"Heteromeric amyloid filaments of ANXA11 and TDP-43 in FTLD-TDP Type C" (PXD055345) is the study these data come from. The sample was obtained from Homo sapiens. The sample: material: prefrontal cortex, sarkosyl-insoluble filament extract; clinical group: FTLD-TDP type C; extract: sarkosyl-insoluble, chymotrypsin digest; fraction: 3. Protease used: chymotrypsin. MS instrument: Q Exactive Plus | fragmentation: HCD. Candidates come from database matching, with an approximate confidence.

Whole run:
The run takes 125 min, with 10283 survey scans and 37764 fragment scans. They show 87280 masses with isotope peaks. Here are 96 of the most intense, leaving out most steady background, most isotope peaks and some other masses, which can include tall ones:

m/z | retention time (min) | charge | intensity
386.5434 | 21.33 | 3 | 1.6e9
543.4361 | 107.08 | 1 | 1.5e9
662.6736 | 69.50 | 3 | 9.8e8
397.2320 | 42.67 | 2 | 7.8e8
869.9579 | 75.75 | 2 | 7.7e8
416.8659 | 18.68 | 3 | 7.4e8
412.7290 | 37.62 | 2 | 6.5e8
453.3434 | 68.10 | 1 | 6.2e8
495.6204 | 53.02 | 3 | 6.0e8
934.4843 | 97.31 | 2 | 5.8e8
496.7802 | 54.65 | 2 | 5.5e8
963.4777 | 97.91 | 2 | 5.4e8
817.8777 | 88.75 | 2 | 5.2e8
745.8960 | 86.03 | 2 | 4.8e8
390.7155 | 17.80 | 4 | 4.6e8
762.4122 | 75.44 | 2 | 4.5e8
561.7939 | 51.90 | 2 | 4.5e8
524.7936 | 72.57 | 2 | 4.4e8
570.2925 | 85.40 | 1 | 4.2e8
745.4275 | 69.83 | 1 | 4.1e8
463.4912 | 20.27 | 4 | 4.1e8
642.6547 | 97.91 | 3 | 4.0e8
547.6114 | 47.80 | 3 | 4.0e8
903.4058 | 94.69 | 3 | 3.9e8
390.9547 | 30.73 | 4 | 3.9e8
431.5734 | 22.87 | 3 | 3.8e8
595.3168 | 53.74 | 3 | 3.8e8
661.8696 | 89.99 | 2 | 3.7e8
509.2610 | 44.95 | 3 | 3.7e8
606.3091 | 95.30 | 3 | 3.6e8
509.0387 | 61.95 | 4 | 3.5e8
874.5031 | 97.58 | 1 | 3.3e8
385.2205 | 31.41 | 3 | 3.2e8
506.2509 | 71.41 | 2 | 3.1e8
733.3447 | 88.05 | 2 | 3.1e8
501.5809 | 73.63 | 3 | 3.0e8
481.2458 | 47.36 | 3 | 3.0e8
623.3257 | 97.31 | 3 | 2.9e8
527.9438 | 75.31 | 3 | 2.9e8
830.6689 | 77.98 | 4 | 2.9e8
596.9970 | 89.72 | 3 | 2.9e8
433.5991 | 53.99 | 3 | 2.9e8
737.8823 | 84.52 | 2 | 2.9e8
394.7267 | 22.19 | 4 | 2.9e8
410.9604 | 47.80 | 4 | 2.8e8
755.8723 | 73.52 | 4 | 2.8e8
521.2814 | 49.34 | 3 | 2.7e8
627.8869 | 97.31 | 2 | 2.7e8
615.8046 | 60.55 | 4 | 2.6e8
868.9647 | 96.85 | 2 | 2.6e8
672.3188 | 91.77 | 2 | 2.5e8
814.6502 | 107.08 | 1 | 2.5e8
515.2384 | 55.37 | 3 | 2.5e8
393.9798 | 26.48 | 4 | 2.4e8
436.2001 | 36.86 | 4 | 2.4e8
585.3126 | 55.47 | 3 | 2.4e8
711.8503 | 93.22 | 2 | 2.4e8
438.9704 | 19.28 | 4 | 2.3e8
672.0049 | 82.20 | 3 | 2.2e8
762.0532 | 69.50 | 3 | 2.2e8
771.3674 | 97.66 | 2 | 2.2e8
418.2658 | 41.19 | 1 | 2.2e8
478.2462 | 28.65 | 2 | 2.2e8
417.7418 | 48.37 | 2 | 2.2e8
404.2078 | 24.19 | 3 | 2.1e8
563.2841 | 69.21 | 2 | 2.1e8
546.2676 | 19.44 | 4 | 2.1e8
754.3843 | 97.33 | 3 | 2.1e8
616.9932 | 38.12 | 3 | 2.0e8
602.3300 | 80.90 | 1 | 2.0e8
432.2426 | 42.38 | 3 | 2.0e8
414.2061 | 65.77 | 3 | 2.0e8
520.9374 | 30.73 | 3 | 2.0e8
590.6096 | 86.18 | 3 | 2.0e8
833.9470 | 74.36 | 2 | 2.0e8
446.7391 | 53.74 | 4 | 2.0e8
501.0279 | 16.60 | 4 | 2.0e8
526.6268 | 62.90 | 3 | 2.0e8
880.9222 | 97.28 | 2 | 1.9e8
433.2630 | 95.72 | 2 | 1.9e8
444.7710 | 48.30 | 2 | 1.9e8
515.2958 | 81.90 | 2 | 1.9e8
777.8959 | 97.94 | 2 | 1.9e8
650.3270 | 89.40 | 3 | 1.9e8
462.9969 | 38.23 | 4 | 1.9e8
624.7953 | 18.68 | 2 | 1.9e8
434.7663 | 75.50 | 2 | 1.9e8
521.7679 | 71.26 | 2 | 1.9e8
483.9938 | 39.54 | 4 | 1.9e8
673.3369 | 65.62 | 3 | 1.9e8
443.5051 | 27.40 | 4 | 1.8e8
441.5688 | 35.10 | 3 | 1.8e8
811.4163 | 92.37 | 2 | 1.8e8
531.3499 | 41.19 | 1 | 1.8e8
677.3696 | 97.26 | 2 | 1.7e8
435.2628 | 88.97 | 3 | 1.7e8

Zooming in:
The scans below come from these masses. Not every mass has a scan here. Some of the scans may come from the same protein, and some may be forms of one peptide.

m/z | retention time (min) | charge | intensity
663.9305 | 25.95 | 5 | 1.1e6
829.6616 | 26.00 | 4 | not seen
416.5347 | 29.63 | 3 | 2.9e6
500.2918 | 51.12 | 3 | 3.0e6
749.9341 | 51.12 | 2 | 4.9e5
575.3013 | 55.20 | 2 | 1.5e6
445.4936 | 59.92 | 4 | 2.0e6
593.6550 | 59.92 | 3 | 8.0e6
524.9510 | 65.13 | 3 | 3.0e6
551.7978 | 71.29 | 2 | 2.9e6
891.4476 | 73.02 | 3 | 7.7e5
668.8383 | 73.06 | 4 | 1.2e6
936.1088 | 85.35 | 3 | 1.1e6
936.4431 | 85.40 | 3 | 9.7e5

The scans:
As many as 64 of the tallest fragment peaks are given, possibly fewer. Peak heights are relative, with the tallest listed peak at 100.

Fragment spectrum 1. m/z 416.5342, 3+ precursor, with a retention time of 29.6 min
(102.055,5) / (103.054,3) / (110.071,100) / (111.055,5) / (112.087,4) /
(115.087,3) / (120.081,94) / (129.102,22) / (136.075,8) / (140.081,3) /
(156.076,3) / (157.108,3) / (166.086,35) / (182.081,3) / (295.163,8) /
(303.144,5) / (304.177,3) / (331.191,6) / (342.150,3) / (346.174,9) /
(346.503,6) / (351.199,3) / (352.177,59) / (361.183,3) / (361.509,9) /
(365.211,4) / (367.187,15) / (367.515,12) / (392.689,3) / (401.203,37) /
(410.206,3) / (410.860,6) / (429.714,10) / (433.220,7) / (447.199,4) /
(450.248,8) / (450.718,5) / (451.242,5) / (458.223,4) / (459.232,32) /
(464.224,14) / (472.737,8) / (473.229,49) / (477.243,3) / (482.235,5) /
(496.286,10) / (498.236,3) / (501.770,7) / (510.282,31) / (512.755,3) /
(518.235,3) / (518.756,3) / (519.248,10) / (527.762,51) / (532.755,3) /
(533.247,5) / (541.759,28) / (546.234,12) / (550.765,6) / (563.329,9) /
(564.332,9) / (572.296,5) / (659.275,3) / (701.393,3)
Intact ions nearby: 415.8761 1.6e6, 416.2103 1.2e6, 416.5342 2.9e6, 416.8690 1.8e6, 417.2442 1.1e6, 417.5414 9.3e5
Peptide candidates:
  RFERPDGSHF - 99%
Source protein: Polymerase delta-interacting protein 2 (POLDIP2, Q9Y2S7)
Assignments: 102.055 is immonium E, 110.071 is immonium H, 112.087 is immonium R-NH3, 120.081 is immonium F, 166.086 is y1, 295.163 is b4^2, 303.144 is y2, 304.177 is b2, 392.689 is b6-NH3^2, 401.203 is b6^2, 410.860 is precursor-NH3^3, 429.714 is b7^2, 433.220 is b3, 447.199 is y4, 464.224 is b8-H2O^2, 473.229 is b8^2, 532.755 is b9-H2O^2, 533.247 is b9-NH3^2, 541.759 is b9^2, 572.296 is b4-NH3, 659.275 is y6

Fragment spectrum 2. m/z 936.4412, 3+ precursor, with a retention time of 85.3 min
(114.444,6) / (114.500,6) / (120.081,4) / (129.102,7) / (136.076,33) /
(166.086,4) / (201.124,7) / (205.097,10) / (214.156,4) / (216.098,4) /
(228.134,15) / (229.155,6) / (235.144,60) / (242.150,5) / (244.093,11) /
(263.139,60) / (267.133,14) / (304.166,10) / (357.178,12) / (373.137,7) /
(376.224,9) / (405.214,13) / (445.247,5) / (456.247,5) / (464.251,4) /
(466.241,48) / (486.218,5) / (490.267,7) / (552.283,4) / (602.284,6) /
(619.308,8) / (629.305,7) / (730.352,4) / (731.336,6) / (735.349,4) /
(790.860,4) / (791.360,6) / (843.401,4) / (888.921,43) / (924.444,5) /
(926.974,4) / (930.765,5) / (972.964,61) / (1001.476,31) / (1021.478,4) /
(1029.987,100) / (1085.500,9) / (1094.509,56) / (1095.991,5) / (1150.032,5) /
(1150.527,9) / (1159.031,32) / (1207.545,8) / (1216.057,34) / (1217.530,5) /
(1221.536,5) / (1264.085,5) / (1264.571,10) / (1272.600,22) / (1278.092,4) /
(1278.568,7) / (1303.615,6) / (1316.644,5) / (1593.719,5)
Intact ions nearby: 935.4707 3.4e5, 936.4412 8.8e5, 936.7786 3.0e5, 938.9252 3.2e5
Peptide candidates:
  YVLNEEGGPAPVC[Carbamidomethyl]SLEAERGPDGRSF picked at isotope +1 - 99%
Source protein: Vacuolar protein sorting-associated protein 18 homolog (VPS18, Q9P253)
Assignments: 120.081 is immonium F, 136.076 is immonium Y, 166.086 is y1, 201.124 is internal SL, 216.098 is internal NE-CO, 228.134 is internal LN, 235.144 is a2, 244.093 is internal NE, 263.139 is b2, 357.178 is internal LNE, 373.137 is internal NEE, 376.224 is b3, 456.247 is internal VLNE, 466.241 is y4, 486.218 is internal LNEE, 490.267 is b4, 602.284 is b5-NH3, 619.308 is b5, 735.349 is y7, 790.860 is y14^2, 791.360 is y14^2+i, 888.921 is y16^2, 924.444 is y17^2, 972.964 is y18^2, 1001.476 is y19^2, 1021.478 is y20-NH3^2, 1029.987 is y20^2, 1085.500 is y21-H2O^2, 1094.509 is y21^2, 1150.032 is y22-H2O^2, 1150.527 is y22-NH3^2, 1159.031 is y22^2, 1207.545 is y23-NH3^2, 1216.057 is y23^2, 1264.085 is y24-NH3^2, 1272.600 is y24^2

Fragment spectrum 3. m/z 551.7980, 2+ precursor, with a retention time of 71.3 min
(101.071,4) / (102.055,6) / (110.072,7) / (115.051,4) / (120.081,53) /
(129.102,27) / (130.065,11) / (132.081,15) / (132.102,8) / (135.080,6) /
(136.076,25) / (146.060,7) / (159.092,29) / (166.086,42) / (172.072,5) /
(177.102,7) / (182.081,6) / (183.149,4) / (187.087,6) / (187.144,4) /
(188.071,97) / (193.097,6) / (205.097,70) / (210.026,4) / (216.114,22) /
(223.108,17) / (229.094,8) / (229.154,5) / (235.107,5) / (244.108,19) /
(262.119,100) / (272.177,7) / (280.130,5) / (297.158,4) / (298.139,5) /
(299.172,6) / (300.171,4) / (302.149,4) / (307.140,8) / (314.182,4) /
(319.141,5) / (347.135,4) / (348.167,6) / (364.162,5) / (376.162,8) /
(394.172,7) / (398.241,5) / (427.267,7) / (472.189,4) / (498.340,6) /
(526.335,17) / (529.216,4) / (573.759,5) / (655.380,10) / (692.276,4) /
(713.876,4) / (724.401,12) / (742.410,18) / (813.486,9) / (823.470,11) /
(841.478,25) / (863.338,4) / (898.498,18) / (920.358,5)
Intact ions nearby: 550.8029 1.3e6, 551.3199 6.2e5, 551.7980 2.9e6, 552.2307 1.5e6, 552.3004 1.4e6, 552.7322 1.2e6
Peptide candidates:
  KGQLVESVGW - 99%
Source protein: Vacuolar protein sorting-associated protein 18 homolog (VPS18, Q9P253)
Assignments: 101.071 is immonium Q, 102.055 is immonium E, 159.092 is immonium W, 187.087 is y1-H2O, 205.097 is y1, 244.108 is y2-H2O, 262.119 is y2, 297.158 is b3-NH3, 299.172 is internal GQL, 314.182 is b3, 398.241 is internal GQLV, 427.267 is b4, 498.340 is a5, 526.335 is b5, 655.380 is b6, 724.401 is b7-H2O, 742.410 is b7, 813.486 is a8, 823.470 is b8-H2O, 841.478 is b8, 898.498 is b9

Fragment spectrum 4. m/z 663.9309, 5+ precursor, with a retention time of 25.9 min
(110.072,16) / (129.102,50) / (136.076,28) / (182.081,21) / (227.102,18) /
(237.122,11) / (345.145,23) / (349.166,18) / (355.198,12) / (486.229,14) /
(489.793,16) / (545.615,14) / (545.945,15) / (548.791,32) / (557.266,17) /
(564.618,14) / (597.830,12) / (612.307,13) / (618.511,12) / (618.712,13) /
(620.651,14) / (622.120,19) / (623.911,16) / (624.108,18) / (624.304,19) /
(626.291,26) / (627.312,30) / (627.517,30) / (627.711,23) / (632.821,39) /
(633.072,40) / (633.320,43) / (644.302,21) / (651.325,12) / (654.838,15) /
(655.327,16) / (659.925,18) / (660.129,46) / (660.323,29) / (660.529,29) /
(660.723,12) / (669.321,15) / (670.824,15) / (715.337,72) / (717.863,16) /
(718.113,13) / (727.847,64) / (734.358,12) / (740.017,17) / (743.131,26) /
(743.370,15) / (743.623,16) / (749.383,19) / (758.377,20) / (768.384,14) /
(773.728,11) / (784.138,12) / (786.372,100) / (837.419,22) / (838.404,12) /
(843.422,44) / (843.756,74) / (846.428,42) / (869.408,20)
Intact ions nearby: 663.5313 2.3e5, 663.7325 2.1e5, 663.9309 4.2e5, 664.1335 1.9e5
Peptide candidates:
  DRDVASAAPEKAENPAGHGSKEVKGKTHTYY picked at isotope +2 - 90%
Source protein: Polymerase delta-interacting protein 2 (POLDIP2, Q9Y2S7)
Assignments: 110.072 is immonium H, 136.076 is immonium Y, 182.081 is y1, 227.102 is internal PE, 345.145 is y2, 349.166 is b7-H2O^2, 355.198 is internal PEK, 486.229 is b4, 545.615 is y14^3, 545.945 is y14^3+i, 548.791 is y9^2, 557.266 is b5, 564.618 is y15^3, 620.651 is y17^3, 626.291 is b6-H2O, 644.302 is b6, 659.925 is precursor-H2O^5, 660.129 is precursor-NH3^5, 669.321 is internal PEKAEN, 670.824 is b13^2, 715.337 is b7, 727.847 is b14^2, 740.017 is b22^3, 749.383 is y13^2, 758.377 is a8, 786.372 is b8, 837.419 is y15-H2O^2, 843.422 is y23^3, 843.756 is y23^3+i, 846.428 is y15^2, 869.408 is y7

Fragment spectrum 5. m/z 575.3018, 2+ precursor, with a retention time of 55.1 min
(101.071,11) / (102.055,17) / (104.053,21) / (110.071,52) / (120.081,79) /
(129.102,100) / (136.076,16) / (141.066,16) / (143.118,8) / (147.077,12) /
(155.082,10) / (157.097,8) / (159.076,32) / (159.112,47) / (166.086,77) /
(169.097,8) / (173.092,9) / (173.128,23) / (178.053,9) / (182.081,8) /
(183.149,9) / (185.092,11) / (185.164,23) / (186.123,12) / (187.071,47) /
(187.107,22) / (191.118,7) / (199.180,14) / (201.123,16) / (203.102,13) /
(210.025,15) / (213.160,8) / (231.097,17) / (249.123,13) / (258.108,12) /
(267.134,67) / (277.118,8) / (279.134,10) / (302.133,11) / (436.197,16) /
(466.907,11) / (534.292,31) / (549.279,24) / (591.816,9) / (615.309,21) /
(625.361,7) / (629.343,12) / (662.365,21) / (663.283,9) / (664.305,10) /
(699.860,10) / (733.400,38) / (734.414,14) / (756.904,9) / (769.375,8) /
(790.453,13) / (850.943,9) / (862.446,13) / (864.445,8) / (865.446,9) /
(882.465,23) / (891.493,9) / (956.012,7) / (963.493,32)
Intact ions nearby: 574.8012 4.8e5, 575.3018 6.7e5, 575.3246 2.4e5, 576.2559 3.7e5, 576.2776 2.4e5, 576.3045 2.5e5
Peptide candidates: no reliable match

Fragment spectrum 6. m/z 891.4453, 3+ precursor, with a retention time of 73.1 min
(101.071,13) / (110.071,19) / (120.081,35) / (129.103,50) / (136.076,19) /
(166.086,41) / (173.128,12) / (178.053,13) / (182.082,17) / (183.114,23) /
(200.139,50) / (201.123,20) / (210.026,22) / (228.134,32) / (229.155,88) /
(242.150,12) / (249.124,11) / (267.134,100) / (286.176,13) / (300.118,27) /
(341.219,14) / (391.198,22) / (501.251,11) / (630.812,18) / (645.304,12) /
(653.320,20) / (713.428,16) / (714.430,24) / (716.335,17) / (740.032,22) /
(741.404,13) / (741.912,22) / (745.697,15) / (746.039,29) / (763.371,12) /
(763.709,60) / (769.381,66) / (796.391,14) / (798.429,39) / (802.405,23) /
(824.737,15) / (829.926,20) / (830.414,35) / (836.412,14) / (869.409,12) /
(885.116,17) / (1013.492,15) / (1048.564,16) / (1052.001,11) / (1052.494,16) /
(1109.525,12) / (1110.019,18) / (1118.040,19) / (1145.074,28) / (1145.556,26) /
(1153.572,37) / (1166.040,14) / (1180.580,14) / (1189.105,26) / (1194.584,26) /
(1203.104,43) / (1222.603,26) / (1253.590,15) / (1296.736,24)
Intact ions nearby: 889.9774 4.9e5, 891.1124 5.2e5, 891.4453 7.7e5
Peptide candidates:
  QVLIDARDC[Carbamidomethyl]PHISQRSQTEAVTF picked at isotope +1 - 90%
Source protein: Polymerase delta-interacting protein 2 (POLDIP2, Q9Y2S7)
Assignments: 101.071 is a1, 110.071 is immonium H, 120.081 is immonium F, 166.086 is y1, 200.139 is a2, 228.134 is b2, 249.124 is y2-H2O, 267.134 is y2, 341.219 is b3, 653.320 is b11^2, 885.116 is precursor-H2O^3, 1052.001 is y18^2, 1052.494 is y18^2+i, 1109.525 is y19^2, 1110.019 is y19^2+i, 1118.040 is b19^2, 1145.074 is b20-NH3^2, 1153.572 is b20^2, 1166.040 is y20^2, 1194.584 is b21-NH3^2, 1203.104 is b21^2, 1222.603 is y21^2, 1253.590 is y11

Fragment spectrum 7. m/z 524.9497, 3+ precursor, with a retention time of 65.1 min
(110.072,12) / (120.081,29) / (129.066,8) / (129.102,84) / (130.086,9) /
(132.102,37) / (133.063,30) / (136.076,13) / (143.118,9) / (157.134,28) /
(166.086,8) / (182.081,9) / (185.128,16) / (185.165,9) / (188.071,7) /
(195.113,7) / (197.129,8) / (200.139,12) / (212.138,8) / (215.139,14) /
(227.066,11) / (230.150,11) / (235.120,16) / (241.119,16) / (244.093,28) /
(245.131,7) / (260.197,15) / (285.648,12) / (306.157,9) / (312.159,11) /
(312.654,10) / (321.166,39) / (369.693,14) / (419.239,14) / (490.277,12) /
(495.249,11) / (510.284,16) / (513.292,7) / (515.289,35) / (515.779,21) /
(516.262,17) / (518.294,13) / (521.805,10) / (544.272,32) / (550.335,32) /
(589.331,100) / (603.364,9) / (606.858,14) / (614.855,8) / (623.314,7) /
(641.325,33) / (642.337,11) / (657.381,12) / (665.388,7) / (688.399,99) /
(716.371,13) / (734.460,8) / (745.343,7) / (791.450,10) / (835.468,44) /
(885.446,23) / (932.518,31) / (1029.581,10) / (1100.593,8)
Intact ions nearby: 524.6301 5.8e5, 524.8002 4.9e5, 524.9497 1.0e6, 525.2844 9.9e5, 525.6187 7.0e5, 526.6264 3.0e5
Peptide candidates:
  DQTKAPPFVARETL - 99%
Source protein: Polymerase delta-interacting protein 2 (POLDIP2, Q9Y2S7)
Assignments: 120.081 is immonium F, 132.102 is y1, 195.113 is internal PP, 200.139 is internal KA, 212.138 is internal TK-H2O, 215.139 is y2-H2O, 227.066 is b2-NH3, 230.150 is internal TK, 244.093 is b2, 312.159 is b6-H2O^2, 312.654 is b6-NH3^2, 321.166 is b6^2, 369.693 is b7^2, 515.289 is y9^2, 518.294 is y4, 544.272 is b5, 589.331 is y5, 614.855 is y11^2, 623.314 is b6-H2O, 641.325 is b6, 688.399 is y6, 835.468 is y7, 885.446 is b8, 932.518 is y8, 1029.581 is y9

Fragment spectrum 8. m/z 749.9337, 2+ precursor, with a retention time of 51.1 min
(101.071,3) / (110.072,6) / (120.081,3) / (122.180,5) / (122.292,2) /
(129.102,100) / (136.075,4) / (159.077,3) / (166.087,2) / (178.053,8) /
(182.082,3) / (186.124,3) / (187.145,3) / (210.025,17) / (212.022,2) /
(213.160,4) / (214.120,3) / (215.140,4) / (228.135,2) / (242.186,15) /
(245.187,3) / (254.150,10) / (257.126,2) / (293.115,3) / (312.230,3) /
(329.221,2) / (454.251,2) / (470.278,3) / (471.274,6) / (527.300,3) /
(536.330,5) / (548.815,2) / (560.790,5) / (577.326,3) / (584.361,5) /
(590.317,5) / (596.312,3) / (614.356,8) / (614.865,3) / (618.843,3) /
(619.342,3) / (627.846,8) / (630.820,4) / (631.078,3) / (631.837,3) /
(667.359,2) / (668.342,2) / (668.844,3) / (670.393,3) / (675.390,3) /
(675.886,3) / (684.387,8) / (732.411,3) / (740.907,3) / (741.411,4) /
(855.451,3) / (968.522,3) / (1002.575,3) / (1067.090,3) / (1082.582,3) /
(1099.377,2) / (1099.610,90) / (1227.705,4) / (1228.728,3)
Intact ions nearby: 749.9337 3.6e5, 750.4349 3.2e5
Peptide candidates:
  ASLKPAERTQATLL - 99%
Source protein: Vacuolar protein sorting-associated protein 18 homolog (VPS18, Q9P253)
Assignments: 101.071 is immonium Q, 159.077 is b2, 245.187 is y2, 254.150 is b3-H2O, 329.221 is internal SLK, 577.326 is b11^2, 614.356 is y11^2, 618.843 is b12-H2O^2, 619.342 is b12-NH3^2, 627.846 is b12^2, 675.390 is b13-H2O^2, 675.886 is b13-NH3^2, 684.387 is b13^2, 741.411 is precursor-NH3^2, 1002.575 is y9, 1082.582 is b10, 1099.610 is y10, 1227.705 is y11

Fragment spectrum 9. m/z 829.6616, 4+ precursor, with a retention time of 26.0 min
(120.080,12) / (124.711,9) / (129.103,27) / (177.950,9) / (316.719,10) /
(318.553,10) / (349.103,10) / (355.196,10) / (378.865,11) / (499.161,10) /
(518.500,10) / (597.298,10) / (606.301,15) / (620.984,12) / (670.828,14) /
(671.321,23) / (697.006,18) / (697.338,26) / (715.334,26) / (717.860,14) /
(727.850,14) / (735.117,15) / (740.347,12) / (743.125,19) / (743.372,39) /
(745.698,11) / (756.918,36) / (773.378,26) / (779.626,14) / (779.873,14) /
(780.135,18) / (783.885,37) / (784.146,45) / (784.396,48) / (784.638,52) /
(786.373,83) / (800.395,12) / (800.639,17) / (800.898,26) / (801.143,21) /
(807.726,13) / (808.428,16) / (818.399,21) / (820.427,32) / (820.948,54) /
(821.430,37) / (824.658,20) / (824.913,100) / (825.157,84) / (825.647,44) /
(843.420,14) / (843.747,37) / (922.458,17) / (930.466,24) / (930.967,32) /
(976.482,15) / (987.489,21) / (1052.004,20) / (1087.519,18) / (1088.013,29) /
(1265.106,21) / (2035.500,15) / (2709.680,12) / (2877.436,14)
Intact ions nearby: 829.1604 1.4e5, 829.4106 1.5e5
Peptide candidates:
  DRDVASAAPEKAENPAGHGSKEVKGKTHTYY picked at isotope +2 - 90%
Source protein: Polymerase delta-interacting protein 2 (POLDIP2, Q9Y2S7)
Assignments: 355.196 is internal PEK, 597.298 is b12-H2O^2, 606.301 is b12^2, 670.828 is b13^2, 697.006 is b21^3, 697.338 is b7-H2O, 715.334 is b7, 727.850 is b14^2, 786.373 is b8, 800.395 is y30^4, 800.639 is y30^4+i, 824.658 is precursor-H2O^4, 824.913 is precursor-NH3^4, 825.157 is precursor-NH3^4+i, 843.420 is y23^3, 843.747 is y23^3+i, 930.466 is y17^2, 930.967 is y17^2+i, 976.482 is y28^3, 987.489 is y18^2, 1052.004 is y19^2, 1087.519 is y20^2, 1088.013 is y20^2+i

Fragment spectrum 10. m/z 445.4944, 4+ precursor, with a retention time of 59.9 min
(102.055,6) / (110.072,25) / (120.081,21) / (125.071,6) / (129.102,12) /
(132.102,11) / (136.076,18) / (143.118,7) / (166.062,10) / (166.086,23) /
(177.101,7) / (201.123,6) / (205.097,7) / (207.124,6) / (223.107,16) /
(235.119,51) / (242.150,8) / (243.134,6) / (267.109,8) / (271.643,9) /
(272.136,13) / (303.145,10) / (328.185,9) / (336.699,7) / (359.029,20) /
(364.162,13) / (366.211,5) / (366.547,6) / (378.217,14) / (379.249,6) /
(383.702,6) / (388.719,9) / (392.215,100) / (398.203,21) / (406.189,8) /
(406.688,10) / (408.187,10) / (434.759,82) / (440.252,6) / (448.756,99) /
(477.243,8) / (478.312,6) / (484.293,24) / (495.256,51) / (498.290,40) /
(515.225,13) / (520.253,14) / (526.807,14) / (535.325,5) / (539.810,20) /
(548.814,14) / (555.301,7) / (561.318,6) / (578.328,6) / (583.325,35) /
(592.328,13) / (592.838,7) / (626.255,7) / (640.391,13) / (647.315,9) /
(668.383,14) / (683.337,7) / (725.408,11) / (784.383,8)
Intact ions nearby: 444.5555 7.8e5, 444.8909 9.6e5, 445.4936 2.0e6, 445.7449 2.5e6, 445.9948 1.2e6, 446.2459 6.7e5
Peptide candidates:
  RDNRIQLVTSTPHEL - 99%
Source protein: Cell adhesion molecule 3 (CADM3, Q8N126)
Assignments: 102.055 is immonium E, 110.072 is immonium H, 132.102 is y1, 201.123 is internal VT, 207.124 is internal PH-CO, 235.119 is internal PH, 242.150 is internal IQ, 243.134 is y2-H2O, 267.109 is internal HE, 271.643 is b4^2, 272.136 is b2, 328.185 is b5^2, 364.162 is internal PHE, 366.211 is b9^3, 366.547 is b9^3+i, 383.702 is b6-NH3^2, 392.215 is b6^2, 398.203 is y3, 448.756 is b7^2, 477.243 is y4-H2O, 495.256 is y4, 498.290 is b8^2, 539.810 is b9-H2O^2, 548.814 is b9^2, 583.325 is b10-H2O^2, 592.328 is b10^2, 683.337 is y6, 784.383 is y7

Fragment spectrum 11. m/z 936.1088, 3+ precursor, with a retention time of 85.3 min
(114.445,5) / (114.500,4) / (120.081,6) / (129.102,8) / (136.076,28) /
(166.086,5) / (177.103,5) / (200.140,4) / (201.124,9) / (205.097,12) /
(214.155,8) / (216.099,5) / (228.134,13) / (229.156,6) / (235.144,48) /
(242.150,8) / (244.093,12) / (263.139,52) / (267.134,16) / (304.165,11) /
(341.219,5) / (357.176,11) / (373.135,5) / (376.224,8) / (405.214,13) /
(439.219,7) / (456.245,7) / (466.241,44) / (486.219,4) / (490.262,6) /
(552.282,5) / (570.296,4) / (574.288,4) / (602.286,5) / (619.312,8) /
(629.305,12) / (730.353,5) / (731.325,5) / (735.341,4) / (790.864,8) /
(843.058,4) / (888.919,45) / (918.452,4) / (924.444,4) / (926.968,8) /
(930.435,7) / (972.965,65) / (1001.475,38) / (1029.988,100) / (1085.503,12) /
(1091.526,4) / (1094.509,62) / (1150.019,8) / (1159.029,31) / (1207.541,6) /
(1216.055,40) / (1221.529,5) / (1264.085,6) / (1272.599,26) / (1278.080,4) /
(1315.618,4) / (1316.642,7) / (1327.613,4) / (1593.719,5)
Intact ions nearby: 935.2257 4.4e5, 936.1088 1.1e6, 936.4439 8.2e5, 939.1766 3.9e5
Peptide candidates:
  YVLNEEGGPAPVC[Carbamidomethyl]SLEAERGPDGRSF - 99%
Source protein: Vacuolar protein sorting-associated protein 18 homolog (VPS18, Q9P253)
Assignments: 120.081 is immonium F, 136.076 is immonium Y, 166.086 is y1, 200.140 is internal LN-CO, 201.124 is internal SL, 216.099 is internal NE-CO, 228.134 is internal LN, 235.144 is a2, 244.093 is internal NE, 263.139 is b2, 357.176 is internal LNE, 373.135 is internal NEE, 376.224 is b3, 456.245 is internal VLNE, 466.241 is y4, 486.219 is internal LNEE, 490.262 is b4, 602.286 is b5-NH3, 619.312 is b5, 731.325 is b6-NH3, 735.341 is y7, 790.864 is y14^2, 888.919 is y16^2, 924.444 is y17^2, 930.435 is precursor-NH3^3, 972.965 is y18^2, 1001.475 is y19^2, 1029.988 is y20^2, 1085.503 is y21-H2O^2, 1091.526 is y10, 1094.509 is y21^2, 1150.019 is y22-H2O^2, 1159.029 is y22^2, 1207.541 is y23-NH3^2, 1216.055 is y23^2, 1264.085 is y24-NH3^2, 1272.599 is y24^2

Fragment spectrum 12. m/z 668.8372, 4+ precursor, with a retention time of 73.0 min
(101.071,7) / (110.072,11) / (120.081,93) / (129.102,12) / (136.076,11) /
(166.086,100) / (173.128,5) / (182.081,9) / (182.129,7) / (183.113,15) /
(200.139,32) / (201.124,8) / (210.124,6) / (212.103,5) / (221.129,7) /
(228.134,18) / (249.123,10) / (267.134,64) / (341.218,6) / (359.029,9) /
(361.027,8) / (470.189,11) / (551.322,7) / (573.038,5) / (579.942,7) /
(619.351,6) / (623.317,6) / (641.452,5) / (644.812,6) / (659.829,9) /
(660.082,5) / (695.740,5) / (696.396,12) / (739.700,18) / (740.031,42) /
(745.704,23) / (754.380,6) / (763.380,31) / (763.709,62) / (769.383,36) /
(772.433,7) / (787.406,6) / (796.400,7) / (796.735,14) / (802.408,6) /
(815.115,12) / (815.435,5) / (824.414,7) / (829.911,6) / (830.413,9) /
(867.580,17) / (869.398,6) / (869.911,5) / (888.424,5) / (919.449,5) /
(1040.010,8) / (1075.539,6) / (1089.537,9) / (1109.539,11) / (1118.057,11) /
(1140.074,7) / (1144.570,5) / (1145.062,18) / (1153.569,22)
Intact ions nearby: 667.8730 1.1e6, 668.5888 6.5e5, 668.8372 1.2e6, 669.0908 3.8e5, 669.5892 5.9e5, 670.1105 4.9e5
Peptide candidates:
  QVLIDARDC[Carbamidomethyl]PHISQRSQTEAVTF picked at isotope +1 - 90%
Source protein: Polymerase delta-interacting protein 2 (POLDIP2, Q9Y2S7)
Assignments: 101.071 is a1, 110.072 is immonium H, 120.081 is immonium F, 166.086 is y1, 173.128 is internal IS-CO, 183.113 is internal IS-H2O, 200.139 is a2, 201.124 is internal IS, 210.124 is b2-H2O, 228.134 is b2, 249.123 is y2-H2O, 267.134 is y2, 341.218 is b3, 551.322 is b5-H2O, 644.812 is b11-NH3^2, 745.704 is b19^3, 769.383 is b20^3, 802.408 is b21^3, 1118.057 is b19^2, 1144.570 is b20-H2O^2, 1145.062 is b20-NH3^2, 1153.569 is b20^2

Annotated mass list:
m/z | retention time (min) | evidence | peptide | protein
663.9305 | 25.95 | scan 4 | DRDVASAAPEKAENPAGHGSKEVKGKTHTYY picked at isotope +2 | POLDIP2
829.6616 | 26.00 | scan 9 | DRDVASAAPEKAENPAGHGSKEVKGKTHTYY picked at isotope +2 | POLDIP2
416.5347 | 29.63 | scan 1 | RFERPDGSHF | POLDIP2
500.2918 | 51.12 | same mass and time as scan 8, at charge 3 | ASLKPAERTQATLL | VPS18
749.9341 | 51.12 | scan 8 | ASLKPAERTQATLL | VPS18
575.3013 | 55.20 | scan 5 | unassigned | -
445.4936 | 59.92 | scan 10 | RDNRIQLVTSTPHEL | CADM3
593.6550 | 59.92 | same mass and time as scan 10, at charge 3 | RDNRIQLVTSTPHEL | CADM3
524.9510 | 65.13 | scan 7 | DQTKAPPFVARETL | POLDIP2
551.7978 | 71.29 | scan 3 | KGQLVESVGW | VPS18
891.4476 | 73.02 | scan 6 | QVLIDARDC[Carbamidomethyl]PHISQRSQTEAVTF picked at isotope +1 | POLDIP2
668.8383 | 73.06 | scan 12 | QVLIDARDC[Carbamidomethyl]PHISQRSQTEAVTF picked at isotope +1 | POLDIP2
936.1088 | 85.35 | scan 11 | YVLNEEGGPAPVC[Carbamidomethyl]SLEAERGPDGRSF | VPS18
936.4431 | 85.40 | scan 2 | YVLNEEGGPAPVC[Carbamidomethyl]SLEAERGPDGRSF picked at isotope +1 | VPS18

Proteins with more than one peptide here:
- Scans 1, 4, 6, 7, 9 and 12: 4 peptides of Polymerase delta-interacting protein 2 (POLDIP2, Q9Y2S7). These scans cover residues 104-157, 204-217 and 335-344 of its 368 residues.
- Scans 2, 3, 8 and 11: 3 peptides of Vacuolar protein sorting-associated protein 18 homolog (VPS18, Q9P253). These scans cover residues 138-147, 194-219 and 478-491 of its 973 residues.